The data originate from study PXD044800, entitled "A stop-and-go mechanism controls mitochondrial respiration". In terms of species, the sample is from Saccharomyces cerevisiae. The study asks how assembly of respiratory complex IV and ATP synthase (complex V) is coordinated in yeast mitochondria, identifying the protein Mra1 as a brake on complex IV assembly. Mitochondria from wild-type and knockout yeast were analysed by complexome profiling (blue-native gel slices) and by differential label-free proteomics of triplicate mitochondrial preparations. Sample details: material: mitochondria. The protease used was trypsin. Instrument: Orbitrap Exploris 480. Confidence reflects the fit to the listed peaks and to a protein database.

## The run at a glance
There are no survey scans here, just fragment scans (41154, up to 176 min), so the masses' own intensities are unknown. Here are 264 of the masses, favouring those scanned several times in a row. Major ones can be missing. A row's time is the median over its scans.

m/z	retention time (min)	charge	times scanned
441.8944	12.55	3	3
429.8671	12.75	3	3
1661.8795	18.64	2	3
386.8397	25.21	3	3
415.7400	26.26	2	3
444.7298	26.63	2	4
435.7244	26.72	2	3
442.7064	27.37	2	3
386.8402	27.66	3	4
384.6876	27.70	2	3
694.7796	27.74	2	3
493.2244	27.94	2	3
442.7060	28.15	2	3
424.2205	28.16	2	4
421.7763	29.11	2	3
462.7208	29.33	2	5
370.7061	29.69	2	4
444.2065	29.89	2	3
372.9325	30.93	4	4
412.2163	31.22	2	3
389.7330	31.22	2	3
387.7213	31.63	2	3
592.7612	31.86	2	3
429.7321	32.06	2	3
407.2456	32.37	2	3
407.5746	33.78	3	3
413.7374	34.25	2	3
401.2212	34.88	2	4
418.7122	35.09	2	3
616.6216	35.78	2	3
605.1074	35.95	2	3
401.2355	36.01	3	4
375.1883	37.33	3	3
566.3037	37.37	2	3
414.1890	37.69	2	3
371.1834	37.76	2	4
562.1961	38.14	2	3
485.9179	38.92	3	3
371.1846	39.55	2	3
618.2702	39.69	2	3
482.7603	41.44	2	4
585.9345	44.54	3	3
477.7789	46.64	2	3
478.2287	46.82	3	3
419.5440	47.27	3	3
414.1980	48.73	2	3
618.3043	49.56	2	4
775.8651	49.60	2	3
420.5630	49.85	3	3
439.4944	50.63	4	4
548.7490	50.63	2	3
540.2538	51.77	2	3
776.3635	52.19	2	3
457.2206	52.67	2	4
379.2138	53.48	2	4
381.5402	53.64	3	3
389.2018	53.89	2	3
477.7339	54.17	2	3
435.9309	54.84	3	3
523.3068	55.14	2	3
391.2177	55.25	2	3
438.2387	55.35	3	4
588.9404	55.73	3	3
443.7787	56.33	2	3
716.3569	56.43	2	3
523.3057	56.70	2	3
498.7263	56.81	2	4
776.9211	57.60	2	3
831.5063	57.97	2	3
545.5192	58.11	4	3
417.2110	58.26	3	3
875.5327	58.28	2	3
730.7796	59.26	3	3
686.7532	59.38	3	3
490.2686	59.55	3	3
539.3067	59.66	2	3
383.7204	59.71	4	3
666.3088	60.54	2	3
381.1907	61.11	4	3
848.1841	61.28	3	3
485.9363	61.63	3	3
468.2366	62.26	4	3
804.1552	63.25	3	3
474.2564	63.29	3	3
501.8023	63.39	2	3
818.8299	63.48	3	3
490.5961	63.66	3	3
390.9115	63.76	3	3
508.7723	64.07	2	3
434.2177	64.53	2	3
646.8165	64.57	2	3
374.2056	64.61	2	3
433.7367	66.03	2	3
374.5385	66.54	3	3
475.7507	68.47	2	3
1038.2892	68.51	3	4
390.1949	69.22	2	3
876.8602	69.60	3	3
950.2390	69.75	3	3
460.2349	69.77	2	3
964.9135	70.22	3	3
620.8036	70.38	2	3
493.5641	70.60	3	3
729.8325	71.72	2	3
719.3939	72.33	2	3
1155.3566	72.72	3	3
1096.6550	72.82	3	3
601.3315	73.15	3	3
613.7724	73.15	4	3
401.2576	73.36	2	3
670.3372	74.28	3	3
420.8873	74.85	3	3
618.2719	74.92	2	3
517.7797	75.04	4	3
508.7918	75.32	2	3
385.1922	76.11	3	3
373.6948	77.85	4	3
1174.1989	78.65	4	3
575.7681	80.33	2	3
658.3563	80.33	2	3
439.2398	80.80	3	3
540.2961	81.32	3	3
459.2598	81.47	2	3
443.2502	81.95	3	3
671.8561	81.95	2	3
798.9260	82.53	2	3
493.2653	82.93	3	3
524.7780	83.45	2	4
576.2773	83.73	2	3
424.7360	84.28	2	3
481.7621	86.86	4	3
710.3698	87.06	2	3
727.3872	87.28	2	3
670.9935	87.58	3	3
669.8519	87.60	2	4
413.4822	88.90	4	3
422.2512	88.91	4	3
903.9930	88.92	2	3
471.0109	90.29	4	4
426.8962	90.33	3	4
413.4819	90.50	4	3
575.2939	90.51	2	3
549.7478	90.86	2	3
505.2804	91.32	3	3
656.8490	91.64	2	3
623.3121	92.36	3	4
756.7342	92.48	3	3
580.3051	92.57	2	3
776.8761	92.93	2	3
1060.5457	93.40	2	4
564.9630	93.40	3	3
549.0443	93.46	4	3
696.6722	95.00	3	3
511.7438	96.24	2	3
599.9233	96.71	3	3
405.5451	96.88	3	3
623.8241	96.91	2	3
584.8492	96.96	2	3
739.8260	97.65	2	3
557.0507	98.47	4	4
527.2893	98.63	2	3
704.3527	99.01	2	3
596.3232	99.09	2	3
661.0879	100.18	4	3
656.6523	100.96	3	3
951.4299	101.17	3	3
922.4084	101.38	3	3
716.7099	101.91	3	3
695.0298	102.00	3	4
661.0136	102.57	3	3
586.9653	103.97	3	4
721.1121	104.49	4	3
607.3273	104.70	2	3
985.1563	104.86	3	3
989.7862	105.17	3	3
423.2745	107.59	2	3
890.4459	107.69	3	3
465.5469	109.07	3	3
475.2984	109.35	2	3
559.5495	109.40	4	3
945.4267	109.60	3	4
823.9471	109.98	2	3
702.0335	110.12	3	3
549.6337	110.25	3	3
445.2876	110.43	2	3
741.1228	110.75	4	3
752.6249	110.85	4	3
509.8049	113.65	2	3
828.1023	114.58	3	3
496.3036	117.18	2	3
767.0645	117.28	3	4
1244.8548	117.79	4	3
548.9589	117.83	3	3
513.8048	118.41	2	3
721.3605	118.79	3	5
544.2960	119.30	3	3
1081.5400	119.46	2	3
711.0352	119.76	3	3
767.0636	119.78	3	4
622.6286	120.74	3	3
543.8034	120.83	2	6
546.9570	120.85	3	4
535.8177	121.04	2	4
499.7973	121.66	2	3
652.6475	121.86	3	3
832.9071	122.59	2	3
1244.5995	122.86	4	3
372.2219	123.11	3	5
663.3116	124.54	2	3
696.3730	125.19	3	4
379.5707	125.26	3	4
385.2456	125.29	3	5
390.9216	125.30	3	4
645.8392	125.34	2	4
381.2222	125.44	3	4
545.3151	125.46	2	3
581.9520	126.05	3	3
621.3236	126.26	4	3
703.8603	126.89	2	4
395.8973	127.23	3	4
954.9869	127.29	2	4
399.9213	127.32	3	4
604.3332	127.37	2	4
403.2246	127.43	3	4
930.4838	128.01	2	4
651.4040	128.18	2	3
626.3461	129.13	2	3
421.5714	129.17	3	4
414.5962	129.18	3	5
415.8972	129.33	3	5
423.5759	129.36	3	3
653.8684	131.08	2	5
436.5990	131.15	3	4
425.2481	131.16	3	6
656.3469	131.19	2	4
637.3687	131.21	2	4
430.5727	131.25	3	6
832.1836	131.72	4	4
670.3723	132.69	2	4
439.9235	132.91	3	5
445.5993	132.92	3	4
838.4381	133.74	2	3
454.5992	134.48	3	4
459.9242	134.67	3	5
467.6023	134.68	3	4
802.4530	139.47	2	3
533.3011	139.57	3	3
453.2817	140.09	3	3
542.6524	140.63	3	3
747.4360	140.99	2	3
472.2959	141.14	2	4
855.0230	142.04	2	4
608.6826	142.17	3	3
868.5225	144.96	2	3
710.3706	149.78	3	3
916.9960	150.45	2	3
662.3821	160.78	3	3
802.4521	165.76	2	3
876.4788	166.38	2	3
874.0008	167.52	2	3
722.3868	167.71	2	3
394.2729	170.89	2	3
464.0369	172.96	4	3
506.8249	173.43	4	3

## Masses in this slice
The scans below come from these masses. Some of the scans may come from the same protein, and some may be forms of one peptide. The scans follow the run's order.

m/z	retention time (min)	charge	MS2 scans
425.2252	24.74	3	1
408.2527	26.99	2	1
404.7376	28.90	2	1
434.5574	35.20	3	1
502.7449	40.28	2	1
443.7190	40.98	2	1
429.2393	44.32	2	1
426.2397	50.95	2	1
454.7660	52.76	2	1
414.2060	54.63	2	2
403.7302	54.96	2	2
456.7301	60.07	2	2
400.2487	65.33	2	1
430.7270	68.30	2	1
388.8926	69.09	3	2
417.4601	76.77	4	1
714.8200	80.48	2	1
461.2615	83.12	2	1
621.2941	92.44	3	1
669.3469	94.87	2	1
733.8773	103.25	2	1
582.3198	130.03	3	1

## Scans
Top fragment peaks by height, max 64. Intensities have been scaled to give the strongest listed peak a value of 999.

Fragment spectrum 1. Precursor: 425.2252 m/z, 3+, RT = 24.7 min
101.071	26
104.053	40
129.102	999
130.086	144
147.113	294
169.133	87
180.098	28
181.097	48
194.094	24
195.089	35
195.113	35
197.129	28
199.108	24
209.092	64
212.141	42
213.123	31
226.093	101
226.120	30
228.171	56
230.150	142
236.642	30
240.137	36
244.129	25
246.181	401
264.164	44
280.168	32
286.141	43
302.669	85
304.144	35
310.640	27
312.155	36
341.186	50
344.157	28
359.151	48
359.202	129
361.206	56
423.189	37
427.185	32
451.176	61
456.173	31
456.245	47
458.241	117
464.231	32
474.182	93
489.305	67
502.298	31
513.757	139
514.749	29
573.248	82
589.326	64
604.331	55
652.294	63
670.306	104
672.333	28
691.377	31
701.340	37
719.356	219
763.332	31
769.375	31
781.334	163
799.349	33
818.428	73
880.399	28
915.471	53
Possible identities:
1) TKEPVDDKDVK: 99%
Peaks accounted for: 129.102 y(1)-H2O | 246.181 y(2) | 147.113 y(1) | 719.356 y(6) | 130.086 y(1)-NH3 | 230.150 b(2) | 513.757 y(9)-H2O++ | 458.241 y(8)++ | 670.306 internal PVDDKD | 474.182 internal DDKD | 169.133 internal PV-CO | 302.669 y(5)++ | 818.428 y(7) | 489.305 y(4) | 361.206 y(3) | 228.171 y(2)-H2O | 604.331 y(5) | 915.471 y(8) | 341.186 b(3)-H2O | 456.245 b(4) | 212.141 b(2)-H2O | 701.340 y(6)-H2O | 312.155 internal PVD | 427.185 internal PVDD | 213.123 b(2)-NH3 | 236.642 y(4)-NH3++ | 514.749 b(9)++ | 197.129 internal PV | 180.098 b(3)++ | 244.129 internal DK

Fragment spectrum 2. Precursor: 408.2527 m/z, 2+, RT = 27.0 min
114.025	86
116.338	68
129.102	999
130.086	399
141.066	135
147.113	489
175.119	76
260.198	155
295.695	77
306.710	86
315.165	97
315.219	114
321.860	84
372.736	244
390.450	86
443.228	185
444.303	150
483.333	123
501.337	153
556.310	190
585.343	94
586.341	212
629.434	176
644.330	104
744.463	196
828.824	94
Possible identities:
1) ADKQLLK: 99%
Peaks accounted for: 129.102 y(1)-H2O | 147.113 y(1) | 130.086 y(1)-NH3 | 372.736 y(6)++ | 744.463 y(6) | 556.310 b(5) | 443.228 b(4) | 629.434 y(5) | 260.198 y(2) | 501.337 y(4) | 315.219 y(5)++ | 315.165 b(3) | 306.710 y(5)-NH3++

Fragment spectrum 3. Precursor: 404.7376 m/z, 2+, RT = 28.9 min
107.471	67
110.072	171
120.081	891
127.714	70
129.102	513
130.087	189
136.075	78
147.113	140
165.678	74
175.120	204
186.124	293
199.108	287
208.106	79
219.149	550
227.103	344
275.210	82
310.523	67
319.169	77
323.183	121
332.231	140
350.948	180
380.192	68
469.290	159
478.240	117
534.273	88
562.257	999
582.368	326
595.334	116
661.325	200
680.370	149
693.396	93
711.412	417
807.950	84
Possible identities:
1) PELHGKK: 99%
Peaks accounted for: 129.102 y(1)-H2O | 711.412 y(6) | 227.103 b(2) | 582.368 y(5) | 199.108 a(2) | 130.087 y(1)-NH3 | 110.072 immonium H | 469.290 y(4) | 332.231 y(3) | 147.113 y(1) | 323.183 internal HGK | 693.396 y(6)-H2O | 534.273 b(5) | 275.210 y(2) | 380.192 internal ELH

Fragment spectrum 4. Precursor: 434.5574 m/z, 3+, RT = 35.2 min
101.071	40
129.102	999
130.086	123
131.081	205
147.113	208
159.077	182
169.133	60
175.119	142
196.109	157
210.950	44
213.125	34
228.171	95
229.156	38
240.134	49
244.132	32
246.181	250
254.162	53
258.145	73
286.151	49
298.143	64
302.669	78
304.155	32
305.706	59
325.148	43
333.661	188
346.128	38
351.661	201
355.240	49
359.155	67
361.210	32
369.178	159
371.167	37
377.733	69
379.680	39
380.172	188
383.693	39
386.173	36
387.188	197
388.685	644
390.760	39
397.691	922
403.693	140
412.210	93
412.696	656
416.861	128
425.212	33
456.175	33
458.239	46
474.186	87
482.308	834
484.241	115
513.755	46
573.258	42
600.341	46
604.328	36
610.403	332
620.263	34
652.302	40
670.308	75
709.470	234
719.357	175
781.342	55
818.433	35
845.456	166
Against scan 1, the neutral mass is about 28.00 Da heavier. Shared peaks include that scan's y(1), y(2), y(3), y(5), y(5)++, y(6), y(7) and y(8)++. Moved by the same mass: scan 1's b(2) to 258.145, b(4) to 484.241.
Possible identities:
1) (+27.99)-TKEPVDDKDVK: 80%
2) T(+27.99)KEPVDDKDVK: 10%
Peaks accounted for, taking the likeliest candidate: 129.102 y(1)-H2O | 246.181 y(2) | 147.113 y(1) | 387.188 b(3) | 719.357 y(6) | 369.178 b(3)-H2O | 130.086 y(1)-NH3 | 484.241 b(4) | 228.171 y(2)-H2O | 302.669 y(5)++ | 258.145 b(2) | 240.134 b(2)-H2O | 513.755 y(9)-H2O++ | 458.239 y(8)++ | 229.156 y(2)-NH3 | 604.328 y(5) | 818.433 y(7) | 361.210 y(3)

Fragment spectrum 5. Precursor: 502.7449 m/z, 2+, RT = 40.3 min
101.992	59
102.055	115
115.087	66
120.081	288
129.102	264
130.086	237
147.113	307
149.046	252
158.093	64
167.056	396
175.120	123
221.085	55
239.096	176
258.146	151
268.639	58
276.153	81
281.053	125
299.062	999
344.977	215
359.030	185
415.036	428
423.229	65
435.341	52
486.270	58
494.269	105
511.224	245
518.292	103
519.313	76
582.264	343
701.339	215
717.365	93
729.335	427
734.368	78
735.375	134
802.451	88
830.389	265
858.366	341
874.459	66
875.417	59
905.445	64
Possible identities: unassigned

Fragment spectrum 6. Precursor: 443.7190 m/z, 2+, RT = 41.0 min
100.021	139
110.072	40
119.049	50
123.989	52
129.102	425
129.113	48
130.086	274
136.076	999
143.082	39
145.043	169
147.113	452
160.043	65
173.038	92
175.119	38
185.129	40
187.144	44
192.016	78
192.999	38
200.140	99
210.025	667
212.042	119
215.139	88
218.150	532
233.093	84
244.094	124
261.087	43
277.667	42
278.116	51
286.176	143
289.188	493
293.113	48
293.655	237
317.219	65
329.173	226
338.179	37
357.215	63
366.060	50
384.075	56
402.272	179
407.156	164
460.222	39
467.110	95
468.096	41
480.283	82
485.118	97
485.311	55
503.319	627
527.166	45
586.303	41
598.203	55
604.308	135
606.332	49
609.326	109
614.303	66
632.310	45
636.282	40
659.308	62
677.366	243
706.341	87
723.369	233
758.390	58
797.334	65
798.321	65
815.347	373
Possible identities:
1) YNEYVAK: 99%
Peaks accounted for: 136.076 immonium Y | 218.150 y(2) | 147.113 y(1) | 129.102 y(1)-H2O | 130.086 y(1)-NH3 | 723.369 y(6) | 407.156 b(3) | 609.326 y(5) | 200.140 y(2)-H2O | 706.341 y(6)-NH3 | 480.283 y(4) | 317.219 y(3) | 278.116 b(2) | 261.087 b(2)-NH3

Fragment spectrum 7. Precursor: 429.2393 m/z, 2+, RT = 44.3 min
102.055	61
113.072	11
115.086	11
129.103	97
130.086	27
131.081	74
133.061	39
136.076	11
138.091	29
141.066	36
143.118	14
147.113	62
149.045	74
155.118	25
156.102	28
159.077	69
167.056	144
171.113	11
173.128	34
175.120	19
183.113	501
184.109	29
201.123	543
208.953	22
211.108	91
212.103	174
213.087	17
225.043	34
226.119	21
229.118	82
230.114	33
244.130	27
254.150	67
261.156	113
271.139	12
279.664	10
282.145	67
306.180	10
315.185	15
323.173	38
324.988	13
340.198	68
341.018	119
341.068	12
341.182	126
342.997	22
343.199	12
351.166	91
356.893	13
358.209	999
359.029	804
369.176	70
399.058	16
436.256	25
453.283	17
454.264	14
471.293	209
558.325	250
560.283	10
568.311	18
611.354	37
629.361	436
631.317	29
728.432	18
Possible identities:
1) EVASLPNK: 99%
Peaks accounted for: 358.209 y(3) | 201.123 a(2) | 629.361 y(6) | 558.325 y(5) | 471.293 y(4) | 212.103 internal PN | 341.182 y(3)-NH3 | 261.156 y(2) | 129.103 y(1)-H2O | 211.108 b(2)-H2O | 229.118 b(2) | 131.081 internal AS-CO | 369.176 b(4)-H2O | 159.077 internal AS | 340.198 y(3)-H2O | 282.145 b(3)-H2O | 147.113 y(1) | 102.055 a(1) | 611.354 y(6)-H2O | 141.066 internal AS-H2O | 184.109 internal PN-CO | 130.086 y(1)-NH3 | 244.130 y(2)-NH3 | 728.432 y(7) | 453.283 y(4)-H2O | 315.185 y(6)++ | 143.118 internal VA-CO | 454.264 y(4)-NH3 | 171.113 internal VA | 279.664 y(5)++ | 306.180 y(6)-H2O++

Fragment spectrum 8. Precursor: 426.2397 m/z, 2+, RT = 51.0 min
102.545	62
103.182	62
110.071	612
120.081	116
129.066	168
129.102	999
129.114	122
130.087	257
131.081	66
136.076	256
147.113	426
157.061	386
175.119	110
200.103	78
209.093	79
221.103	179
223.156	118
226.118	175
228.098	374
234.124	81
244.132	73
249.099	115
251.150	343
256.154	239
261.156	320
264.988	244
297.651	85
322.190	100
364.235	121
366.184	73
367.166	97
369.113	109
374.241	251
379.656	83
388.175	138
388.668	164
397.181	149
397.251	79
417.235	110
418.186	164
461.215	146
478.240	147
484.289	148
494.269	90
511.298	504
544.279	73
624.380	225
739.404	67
Possible identities:
1) (+27.99)-QAIHLNK: 90%
Peaks accounted for: 129.102 y(1)-H2O | 110.071 immonium H | 511.298 y(4) | 147.113 y(1) | 157.061 b(1) | 228.098 b(2) | 251.150 internal IH | 261.156 y(2) | 130.087 y(1)-NH3 | 374.241 y(3) | 256.154 y(4)++ | 624.380 y(5) | 129.066 a(1) | 478.240 b(4) | 461.215 b(4)-NH3 | 364.235 internal IHL | 223.156 internal IH-CO | 417.235 parent-H2O++ | 322.190 internal AIH | 494.269 y(4)-NH3 | 200.103 a(2) | 244.132 y(2)-NH3

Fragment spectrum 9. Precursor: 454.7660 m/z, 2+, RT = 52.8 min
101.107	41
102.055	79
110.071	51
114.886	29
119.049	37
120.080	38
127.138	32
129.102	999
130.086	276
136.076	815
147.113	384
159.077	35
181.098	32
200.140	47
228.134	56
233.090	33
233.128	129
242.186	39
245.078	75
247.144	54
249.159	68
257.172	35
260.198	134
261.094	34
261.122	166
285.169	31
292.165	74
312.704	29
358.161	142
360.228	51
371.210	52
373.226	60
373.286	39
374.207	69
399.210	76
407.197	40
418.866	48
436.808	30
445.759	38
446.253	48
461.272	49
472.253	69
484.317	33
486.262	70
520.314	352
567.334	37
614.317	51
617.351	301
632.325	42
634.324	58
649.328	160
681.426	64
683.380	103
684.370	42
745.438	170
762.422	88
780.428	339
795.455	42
Possible identities:
1) KPYPYLK: 99%
Peaks accounted for: 129.102 y(1)-H2O | 136.076 immonium Y | 147.113 y(1) | 520.314 y(4) | 780.428 y(6) | 130.086 y(1)-NH3 | 261.122 internal PY | 649.328 b(5) | 260.198 y(2) | 233.128 internal PY-CO | 683.380 y(5) | 762.422 b(6) | 486.262 b(4) | 374.207 internal PYL | 634.324 internal PYPYL | 371.210 b(3)-H2O | 446.253 parent-NH3++ | 101.107 a(1) | 242.186 y(2)-H2O | 445.759 parent-H2O++

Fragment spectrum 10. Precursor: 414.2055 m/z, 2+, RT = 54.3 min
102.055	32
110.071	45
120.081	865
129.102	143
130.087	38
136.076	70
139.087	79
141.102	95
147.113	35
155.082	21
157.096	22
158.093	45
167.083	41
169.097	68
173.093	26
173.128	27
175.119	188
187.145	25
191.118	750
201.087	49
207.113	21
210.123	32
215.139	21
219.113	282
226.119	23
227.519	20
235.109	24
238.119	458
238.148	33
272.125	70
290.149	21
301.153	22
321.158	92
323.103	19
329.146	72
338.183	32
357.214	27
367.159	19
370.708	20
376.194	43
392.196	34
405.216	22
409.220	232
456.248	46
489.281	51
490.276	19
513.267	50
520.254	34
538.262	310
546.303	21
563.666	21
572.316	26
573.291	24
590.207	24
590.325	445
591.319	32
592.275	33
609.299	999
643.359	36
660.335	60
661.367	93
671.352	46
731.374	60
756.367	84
Possible identities:
1) AFAEAYR: 99%
Peaks accounted for: 609.299 y(5) | 120.081 immonium F | 191.118 a(2) | 538.262 y(4) | 219.113 b(2) | 409.220 y(3) | 175.119 y(1) | 321.158 y(2)-NH3 | 756.367 y(6) | 272.125 internal AEA | 136.076 immonium Y | 201.087 internal AE | 158.093 y(1)-NH3 | 392.196 y(3)-NH3 | 520.254 y(4)-H2O | 592.275 y(5)-NH3 | 338.183 y(2) | 102.055 immonium E | 173.093 internal AE-CO | 235.109 internal AY | 290.149 b(3) | 207.113 internal AY-CO

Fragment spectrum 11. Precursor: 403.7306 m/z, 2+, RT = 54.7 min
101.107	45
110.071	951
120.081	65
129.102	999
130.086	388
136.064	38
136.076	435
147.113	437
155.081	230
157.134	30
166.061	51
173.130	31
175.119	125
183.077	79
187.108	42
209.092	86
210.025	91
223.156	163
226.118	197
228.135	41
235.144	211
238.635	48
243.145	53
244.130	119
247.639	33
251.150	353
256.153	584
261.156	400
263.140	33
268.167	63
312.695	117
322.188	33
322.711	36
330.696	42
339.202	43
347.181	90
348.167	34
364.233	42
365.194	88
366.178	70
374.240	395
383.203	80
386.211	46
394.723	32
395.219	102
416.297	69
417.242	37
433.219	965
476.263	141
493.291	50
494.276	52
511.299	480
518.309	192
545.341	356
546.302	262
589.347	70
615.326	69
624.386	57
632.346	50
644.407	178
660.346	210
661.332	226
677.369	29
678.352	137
Against scan 8, this peptide measures about 45.02 Da lighter. Shared peaks include scan 8's y(1), y(2), y(3), y(4), y(4)++ and y(5). Shifted by that mass: that scan's b(2) to 183.077, b(4) to 433.219.
Possible identities:
1) (-17.03)-QAIHLNK: 99%
Peaks accounted for: 129.102 y(1)-H2O | 433.219 b(4) | 110.071 immonium H | 256.153 y(4)++ | 511.299 y(4) | 147.113 y(1) | 261.156 y(2) | 374.240 y(3) | 130.086 y(1)-NH3 | 251.150 internal IH | 546.302 b(5) | 155.081 a(2) | 660.346 b(6) | 518.309 a(5) | 223.156 internal IH-CO | 244.130 y(2)-NH3 | 312.695 y(5)++ | 395.219 parent-NH3++ | 365.194 internal HLN | 183.077 b(2) | 268.167 a(3) | 624.386 y(5) | 243.145 y(2)-H2O | 494.276 y(4)-NH3 | 493.291 y(4)-H2O | 101.107 immonium K | 364.233 internal IHL | 228.135 internal LN | 247.639 y(4)-NH3++ | 322.188 internal AIH | 394.723 parent-H2O++

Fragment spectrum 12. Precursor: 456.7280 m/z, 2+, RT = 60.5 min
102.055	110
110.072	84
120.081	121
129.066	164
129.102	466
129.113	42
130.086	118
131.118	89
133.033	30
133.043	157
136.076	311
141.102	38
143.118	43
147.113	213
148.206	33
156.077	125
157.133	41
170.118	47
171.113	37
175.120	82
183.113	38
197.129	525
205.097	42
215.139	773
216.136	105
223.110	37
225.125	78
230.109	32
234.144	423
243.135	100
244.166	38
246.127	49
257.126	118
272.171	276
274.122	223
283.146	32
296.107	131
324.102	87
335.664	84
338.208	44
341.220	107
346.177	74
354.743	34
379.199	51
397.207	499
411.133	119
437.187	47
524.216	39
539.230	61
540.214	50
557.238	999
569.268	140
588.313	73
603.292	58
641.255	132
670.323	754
Possible identities:
1) EILC(+57.02)YSK: 98%
Peaks accounted for: 557.238 y(4) | 215.139 a(2) | 670.323 y(5) | 397.207 y(3) | 129.102 y(1)-H2O | 234.144 y(2) | 136.076 immonium Y | 274.122 internal LC(+57.02) | 147.113 y(1) | 133.043 immonium C(cam) | 296.107 internal C(+57.02)Y-CO | 411.133 internal C(+57.02)YS | 130.086 y(1)-NH3 | 102.055 a(1) | 216.136 y(2)-H2O | 243.135 b(2) | 324.102 internal C(+57.02)Y | 335.664 y(5)++ | 225.125 b(2)-H2O | 539.230 y(4)-H2O | 379.199 y(3)-H2O | 540.214 y(4)-NH3 | 246.127 internal LC(+57.02)-CO | 437.187 internal LC(+57.02)Y | 338.208 b(3)-H2O | 524.216 internal LC(+57.02)YS

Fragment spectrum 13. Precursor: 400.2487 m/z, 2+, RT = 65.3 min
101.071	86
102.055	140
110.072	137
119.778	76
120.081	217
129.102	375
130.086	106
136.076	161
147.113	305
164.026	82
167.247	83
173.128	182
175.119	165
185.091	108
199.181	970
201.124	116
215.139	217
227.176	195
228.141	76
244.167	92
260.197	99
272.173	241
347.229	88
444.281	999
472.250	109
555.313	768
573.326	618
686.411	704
Possible identities:
1) LIEISPK: 90%
Peaks accounted for: 444.281 y(4) | 199.181 a(2) | 555.313 y(5)-H2O | 686.411 y(6) | 573.326 y(5) | 129.102 y(1)-H2O | 147.113 y(1) | 227.176 b(2) | 173.128 internal IS-CO | 102.055 immonium E | 201.124 internal IS | 185.091 internal SP | 130.086 y(1)-NH3 | 244.167 y(2)

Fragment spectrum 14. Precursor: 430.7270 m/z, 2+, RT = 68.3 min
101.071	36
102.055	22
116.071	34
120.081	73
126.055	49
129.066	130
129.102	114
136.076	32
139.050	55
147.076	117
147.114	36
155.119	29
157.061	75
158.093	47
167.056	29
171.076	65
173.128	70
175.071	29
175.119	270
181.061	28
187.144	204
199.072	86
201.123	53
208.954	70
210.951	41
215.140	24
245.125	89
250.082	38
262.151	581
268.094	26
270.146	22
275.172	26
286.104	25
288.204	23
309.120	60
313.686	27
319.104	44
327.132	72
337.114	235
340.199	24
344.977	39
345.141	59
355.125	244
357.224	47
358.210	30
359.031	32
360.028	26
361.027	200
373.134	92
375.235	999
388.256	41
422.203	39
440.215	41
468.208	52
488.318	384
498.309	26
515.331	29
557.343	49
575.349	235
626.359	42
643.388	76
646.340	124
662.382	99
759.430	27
Possible identities:
1) (-17.03)-QSSSLLSR: 99%
Peaks accounted for: 375.235 y(3) | 262.151 y(2) | 488.318 y(4) | 175.119 y(1) | 355.125 b(4)-H2O | 575.349 y(5) | 147.076 internal SS-CO | 662.382 y(6) | 373.134 b(4) | 245.125 y(2)-NH3 | 199.072 b(2) | 157.061 internal SS-H2O | 173.128 internal SL-CO | 171.076 a(2) | 345.141 a(4) | 201.123 internal SL | 468.208 b(5)-H2O | 557.343 y(5)-H2O | 357.224 y(3)-H2O | 158.093 y(1)-NH3 | 101.071 immonium Q | 358.210 y(3)-NH3 | 175.071 internal SS | 181.061 b(2)-H2O | 268.094 b(3)-H2O | 286.104 b(3)

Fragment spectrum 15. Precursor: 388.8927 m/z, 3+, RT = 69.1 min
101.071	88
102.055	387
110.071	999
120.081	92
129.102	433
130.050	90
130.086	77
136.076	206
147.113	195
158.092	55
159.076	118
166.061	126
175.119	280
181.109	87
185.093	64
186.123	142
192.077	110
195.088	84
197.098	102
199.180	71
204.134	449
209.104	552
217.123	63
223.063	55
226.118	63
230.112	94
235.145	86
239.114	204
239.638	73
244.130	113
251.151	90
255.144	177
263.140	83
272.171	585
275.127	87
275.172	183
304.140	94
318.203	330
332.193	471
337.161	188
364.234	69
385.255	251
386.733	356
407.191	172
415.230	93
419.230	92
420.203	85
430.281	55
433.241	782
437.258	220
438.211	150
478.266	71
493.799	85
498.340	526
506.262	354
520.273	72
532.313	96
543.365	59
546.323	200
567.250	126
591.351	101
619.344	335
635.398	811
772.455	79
Possible identities:
1) DKYVLITGAGK: 99%
Peaks accounted for: 433.241 y(5) | 332.193 y(4) | 204.134 y(2) | 129.102 y(1)-H2O | 506.262 b(4) | 619.344 b(5) | 136.076 immonium Y | 546.323 y(6) | 147.113 y(1) | 275.172 y(3) | 407.191 b(3) | 186.123 y(2)-H2O | 244.130 b(2) | 591.351 a(5) | 230.112 internal TGA | 415.230 y(5)-H2O | 130.086 y(1)-NH3 | 478.266 a(4) | 217.123 y(5)++ | 226.118 b(2)-H2O
Probable co-eluting peptide: AHQTELTHHLLPR, charge 4, m/z 388.96; its peaks: 175.119 y(1) | 209.104 b(2) | 272.171 y(2) | 337.161 b(3) | 385.255 y(3) | 438.211 b(4) | 498.340 y(4) | 567.250 b(5) | 635.398 y(5) | 772.455 y(6)

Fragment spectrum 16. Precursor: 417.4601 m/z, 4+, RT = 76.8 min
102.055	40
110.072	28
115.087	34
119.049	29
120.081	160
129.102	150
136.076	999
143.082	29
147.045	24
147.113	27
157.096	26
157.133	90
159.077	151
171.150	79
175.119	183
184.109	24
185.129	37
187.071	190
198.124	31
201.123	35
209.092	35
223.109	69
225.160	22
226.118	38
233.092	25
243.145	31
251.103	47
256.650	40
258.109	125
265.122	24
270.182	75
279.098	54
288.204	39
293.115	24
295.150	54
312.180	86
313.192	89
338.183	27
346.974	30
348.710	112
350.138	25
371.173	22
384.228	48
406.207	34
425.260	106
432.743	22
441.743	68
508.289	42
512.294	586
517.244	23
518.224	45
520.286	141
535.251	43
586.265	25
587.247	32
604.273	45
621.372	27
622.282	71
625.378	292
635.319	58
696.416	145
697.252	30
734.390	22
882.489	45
Possible identities:
1) NKYESYDAALSLHR: 98%
Peaks accounted for: 136.076 immonium Y | 512.294 y(4) | 625.378 y(5) | 187.071 internal DA | 175.119 y(1) | 159.077 internal DA-CO | 696.416 y(6) | 258.109 internal DAA | 348.710 y(6)++ | 425.260 y(3) | 157.133 internal AL-CO | 313.192 y(5)++ | 312.180 y(2) | 622.282 b(5) | 223.109 internal SY-CO | 441.743 y(8)++ | 279.098 internal YD | 295.150 y(2)-NH3 | 384.228 y(7)++ | 251.103 internal SY | 518.224 b(4)-NH3 | 604.273 b(5)-H2O | 882.489 y(8) | 535.251 b(4) | 256.650 y(4)++ | 102.055 immonium E | 226.118 b(2)-NH3 | 185.129 internal AL | 201.123 internal LS | 406.207 b(3) | 115.087 internal AA-CO | 243.145 b(2) | 143.082 internal AA | 110.072 immonium H | 338.183 internal SLH | 233.092 internal SY-H2O | 293.115 internal YE | 517.244 b(4)-H2O | 432.743 y(8)-H2O++

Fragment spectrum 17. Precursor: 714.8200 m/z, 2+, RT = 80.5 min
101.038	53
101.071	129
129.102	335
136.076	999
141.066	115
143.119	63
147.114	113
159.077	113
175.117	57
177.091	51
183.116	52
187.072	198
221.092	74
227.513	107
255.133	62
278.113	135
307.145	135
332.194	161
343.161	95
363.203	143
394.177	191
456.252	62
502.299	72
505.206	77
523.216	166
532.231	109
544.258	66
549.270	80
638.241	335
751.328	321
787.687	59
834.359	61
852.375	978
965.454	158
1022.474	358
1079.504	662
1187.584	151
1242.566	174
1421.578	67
Possible identities:
1) GEYGGITLDESC(+57.02)K: 99%
Peaks accounted for: 136.076 immonium Y | 852.375 y(7) | 1079.504 y(10) | 1022.474 y(9) | 129.102 y(1)-H2O | 638.241 y(5) | 751.328 y(6) | 187.072 b(2) | 394.177 y(3) | 1242.566 y(11) | 523.216 y(4) | 965.454 y(8) | 278.113 internal YGG | 307.145 y(2) | 147.114 y(1) | 159.077 a(2) | 505.206 y(4)-H2O | 221.092 internal YG | 834.359 y(7)-H2O

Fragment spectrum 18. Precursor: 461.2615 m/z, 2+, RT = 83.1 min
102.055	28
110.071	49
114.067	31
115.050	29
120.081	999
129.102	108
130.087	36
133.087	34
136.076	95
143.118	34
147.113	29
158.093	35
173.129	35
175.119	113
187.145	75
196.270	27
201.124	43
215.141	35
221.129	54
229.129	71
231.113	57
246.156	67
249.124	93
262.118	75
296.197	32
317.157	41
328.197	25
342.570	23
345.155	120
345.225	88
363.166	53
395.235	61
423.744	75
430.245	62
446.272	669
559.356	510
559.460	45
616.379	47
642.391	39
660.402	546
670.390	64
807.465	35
Possible identities:
1) GGFTITVAR: 99%
Peaks accounted for: 120.081 immonium F | 446.272 y(4) | 660.402 y(6) | 559.356 y(5) | 345.155 b(4)-H2O | 175.119 y(1) | 249.124 internal FT | 345.225 y(3) | 262.118 b(3) | 423.744 y(8)-H2O++ | 187.145 internal TI-CO | 229.129 y(2)-NH3 | 246.156 y(2) | 395.235 y(7)-H2O++ | 231.113 internal FT-H2O | 221.129 internal FT-CO | 363.166 b(4) | 201.124 internal TV | 642.391 y(6)-H2O | 807.465 y(7) | 173.129 internal TV-CO | 215.141 internal TI | 158.093 y(1)-NH3 | 115.050 b(2) | 328.197 y(3)-NH3

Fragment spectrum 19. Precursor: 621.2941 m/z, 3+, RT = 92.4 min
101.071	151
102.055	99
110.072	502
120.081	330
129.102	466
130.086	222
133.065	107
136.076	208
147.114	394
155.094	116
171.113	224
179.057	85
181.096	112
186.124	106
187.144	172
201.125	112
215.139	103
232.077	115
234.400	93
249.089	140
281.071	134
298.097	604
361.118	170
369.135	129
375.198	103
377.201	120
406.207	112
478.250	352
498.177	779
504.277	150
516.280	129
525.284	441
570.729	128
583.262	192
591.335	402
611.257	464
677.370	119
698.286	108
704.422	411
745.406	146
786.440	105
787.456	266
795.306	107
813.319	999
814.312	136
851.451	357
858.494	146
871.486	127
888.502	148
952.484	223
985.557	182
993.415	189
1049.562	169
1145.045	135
Possible identities:
1) HC(+57.02)AEISDPTM(+15.99)LLTTEK: 99%
Peaks accounted for: 813.319 b(7) | 498.177 b(4) | 298.097 b(2) | 110.072 immonium H | 129.102 y(1)-H2O | 611.257 b(5) | 525.284 y(9)++ | 704.422 y(6) | 591.335 y(5) | 147.114 y(1) | 851.451 y(7) | 478.250 y(4) | 787.456 y(7)-CH4SO | 952.484 y(8) | 130.086 y(1)-NH3 | 583.262 a(5) | 993.415 b(9)-H2O | 985.557 y(9)-CH4SO | 187.144 internal LT-CO | 361.118 internal C(+57.02)AE | 1049.562 y(9) | 888.502 y(8)-CH4SO | 249.089 internal TM(+15.99) | 369.135 b(3) | 516.280 y(9)-H2O++ | 570.729 b(10)-H2O++ | 377.201 y(3) | 232.077 internal C(+57.02)A | 201.125 internal IS | 698.286 b(6) | 795.306 b(7)-H2O | 215.139 internal LT | 102.055 immonium E

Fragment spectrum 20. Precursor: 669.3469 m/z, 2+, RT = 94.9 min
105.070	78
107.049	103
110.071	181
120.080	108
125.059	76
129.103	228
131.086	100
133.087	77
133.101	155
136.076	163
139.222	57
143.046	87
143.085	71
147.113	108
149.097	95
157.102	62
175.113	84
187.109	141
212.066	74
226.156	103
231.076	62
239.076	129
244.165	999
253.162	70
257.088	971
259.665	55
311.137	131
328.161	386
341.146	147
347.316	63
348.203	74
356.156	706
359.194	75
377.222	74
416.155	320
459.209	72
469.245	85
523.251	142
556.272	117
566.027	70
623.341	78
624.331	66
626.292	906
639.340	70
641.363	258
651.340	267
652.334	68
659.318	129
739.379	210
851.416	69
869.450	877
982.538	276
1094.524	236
Possible identities:
1) (+27.99)-GGNVLPIHYDPK: 75%
Peaks accounted for: 244.165 y(2) | 257.088 b(3) | 626.292 internal PIHYD | 869.450 y(7) | 356.156 b(4) | 328.161 a(4) | 416.155 internal HYD | 982.538 y(8) | 1094.524 b(10) | 129.103 y(1)-H2O | 110.071 immonium H | 136.076 immonium Y | 239.076 b(3)-H2O | 659.318 y(5) | 147.113 y(1) | 226.156 y(2)-H2O | 143.046 b(2) | 469.245 b(5) | 359.194 y(3) | 348.203 internal PIH

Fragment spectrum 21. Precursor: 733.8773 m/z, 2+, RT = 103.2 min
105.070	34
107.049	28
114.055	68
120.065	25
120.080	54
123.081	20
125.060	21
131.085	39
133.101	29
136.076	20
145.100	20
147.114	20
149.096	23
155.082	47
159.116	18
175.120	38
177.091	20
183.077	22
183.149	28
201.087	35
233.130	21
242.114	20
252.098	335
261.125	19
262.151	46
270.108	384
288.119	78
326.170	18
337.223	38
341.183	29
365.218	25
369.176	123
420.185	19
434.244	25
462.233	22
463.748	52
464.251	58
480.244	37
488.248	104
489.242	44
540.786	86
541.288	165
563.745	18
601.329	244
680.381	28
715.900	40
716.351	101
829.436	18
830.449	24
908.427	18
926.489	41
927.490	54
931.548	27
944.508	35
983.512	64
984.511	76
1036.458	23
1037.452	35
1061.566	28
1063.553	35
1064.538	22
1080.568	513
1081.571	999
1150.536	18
Possible identities:
1) (+42.01)-ASSVPGPIDLPESR: 99%
Peaks accounted for: 1080.568 y(10) | 270.108 b(3)-H2O | 601.329 y(5) | 369.176 b(4)-H2O | 488.248 y(4) | 716.351 y(6) | 540.786 y(10)++ | 288.119 b(3) | 984.511 y(9) isotope | 114.055 b(1) | 983.512 y(9) | 464.251 y(8)++ isotope | 463.748 y(8)++ | 155.082 internal PG | 262.151 y(2) | 926.489 y(8) | 175.120 y(1) | 480.244 internal PGPID | 1063.553 y(10)-NH3 | 201.087 b(2) | 341.183 internal SVPG | 365.218 internal PGPI | 183.077 b(2)-H2O | 829.436 y(7) | 326.170 internal PID

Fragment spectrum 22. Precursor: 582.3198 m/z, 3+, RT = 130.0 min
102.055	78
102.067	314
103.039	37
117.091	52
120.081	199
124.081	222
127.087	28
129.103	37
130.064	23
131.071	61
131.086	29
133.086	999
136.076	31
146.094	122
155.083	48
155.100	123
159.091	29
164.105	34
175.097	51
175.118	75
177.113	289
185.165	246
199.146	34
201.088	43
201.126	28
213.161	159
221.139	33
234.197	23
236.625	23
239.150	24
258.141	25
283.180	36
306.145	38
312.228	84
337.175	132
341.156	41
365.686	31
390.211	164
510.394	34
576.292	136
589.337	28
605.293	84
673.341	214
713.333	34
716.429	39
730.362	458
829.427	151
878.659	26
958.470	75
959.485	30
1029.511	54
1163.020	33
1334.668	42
Possible identities:
1) VIVVTGFAEVGPWGSAR: 99%
Peaks accounted for: 730.362 y(7) | 185.165 a(2) | 673.341 y(6) | 120.081 immonium F | 390.211 y(4) | 213.161 b(2) | 829.427 y(8) | 576.292 y(5) | 337.175 y(6)++ | 312.228 b(3) | 102.055 immonium E | 958.470 y(9) | 175.118 y(1) | 1029.511 y(10) | 201.088 internal AE | 1334.668 y(13) | 716.429 b(7) | 306.145 internal TGF | 713.333 y(7)-NH3 | 199.146 internal VV | 365.686 y(7)++ | 159.091 immonium W

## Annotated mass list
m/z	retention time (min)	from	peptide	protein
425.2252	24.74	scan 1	TKEPVDDKDVK	FAS2
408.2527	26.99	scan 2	ADKQLLK	YBR255C-A
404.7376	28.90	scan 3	PELHGKK	FSF1
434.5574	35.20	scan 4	(+27.99)-TKEPVDDKDVK (site uncertain)	FAS2
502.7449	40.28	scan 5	unknown	-
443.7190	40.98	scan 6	YNEYVAK	FAS2
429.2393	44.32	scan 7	EVASLPNK	FAS2
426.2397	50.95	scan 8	(+27.99)-QAIHLNK	FSF1
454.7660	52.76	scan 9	KPYPYLK	ACH1
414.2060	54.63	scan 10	AFAEAYR	PAM16
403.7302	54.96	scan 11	(-17.03)-QAIHLNK	FSF1
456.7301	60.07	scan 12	EILC(+57.02)YSK	FAS2
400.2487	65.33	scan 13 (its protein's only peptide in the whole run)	LIEISPK	CDS1 (rests on one peptide)
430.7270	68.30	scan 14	(-17.03)-QSSSLLSR	FAS2
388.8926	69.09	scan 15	DKYVLITGAGK	FAS2
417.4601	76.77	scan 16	NKYESYDAALSLHR	FAS2
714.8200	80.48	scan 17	GEYGGITLDESC(+57.02)K	PAM16
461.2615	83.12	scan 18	GGFTITVAR	FAS2
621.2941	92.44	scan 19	HC(+57.02)AEISDPTM(+15.99)LLTTEK	FSF1
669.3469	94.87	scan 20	(+27.99)-GGNVLPIHYDPK (uncertain)	YBR255C-A, if the peptide is right
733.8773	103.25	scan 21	(+42.01)-ASSVPGPIDLPESR	FSF1
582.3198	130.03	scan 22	VIVVTGFAEVGPWGSAR	FAS2

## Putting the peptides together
- Scans 1, 4, 6, 7, 12, 14, 15, 16, 18 and 22: 9 peptides of Fatty acid synthase subunit alpha (FAS2, P19097). These scans cover residues 63-83, 224-231, 239-247, 612-619, 675-685, 1018-1034, 1080-1090 and 1670-1676 of its 1887 residues.
- Scans 3, 8, 11, 19 and 21: 4 peptides of Sideroflexin FSF1 (FSF1, Q12029). These scans cover residues 2-15, 27-42, 296-302 and 305-311 of its 327 residues.
- Scans 10 and 17: 2 peptides of Mitochondrial import inner membrane translocase subunit TIM16 (PAM16, P42949). These scans cover residues 20-26 and 48-60 of its 149 residues.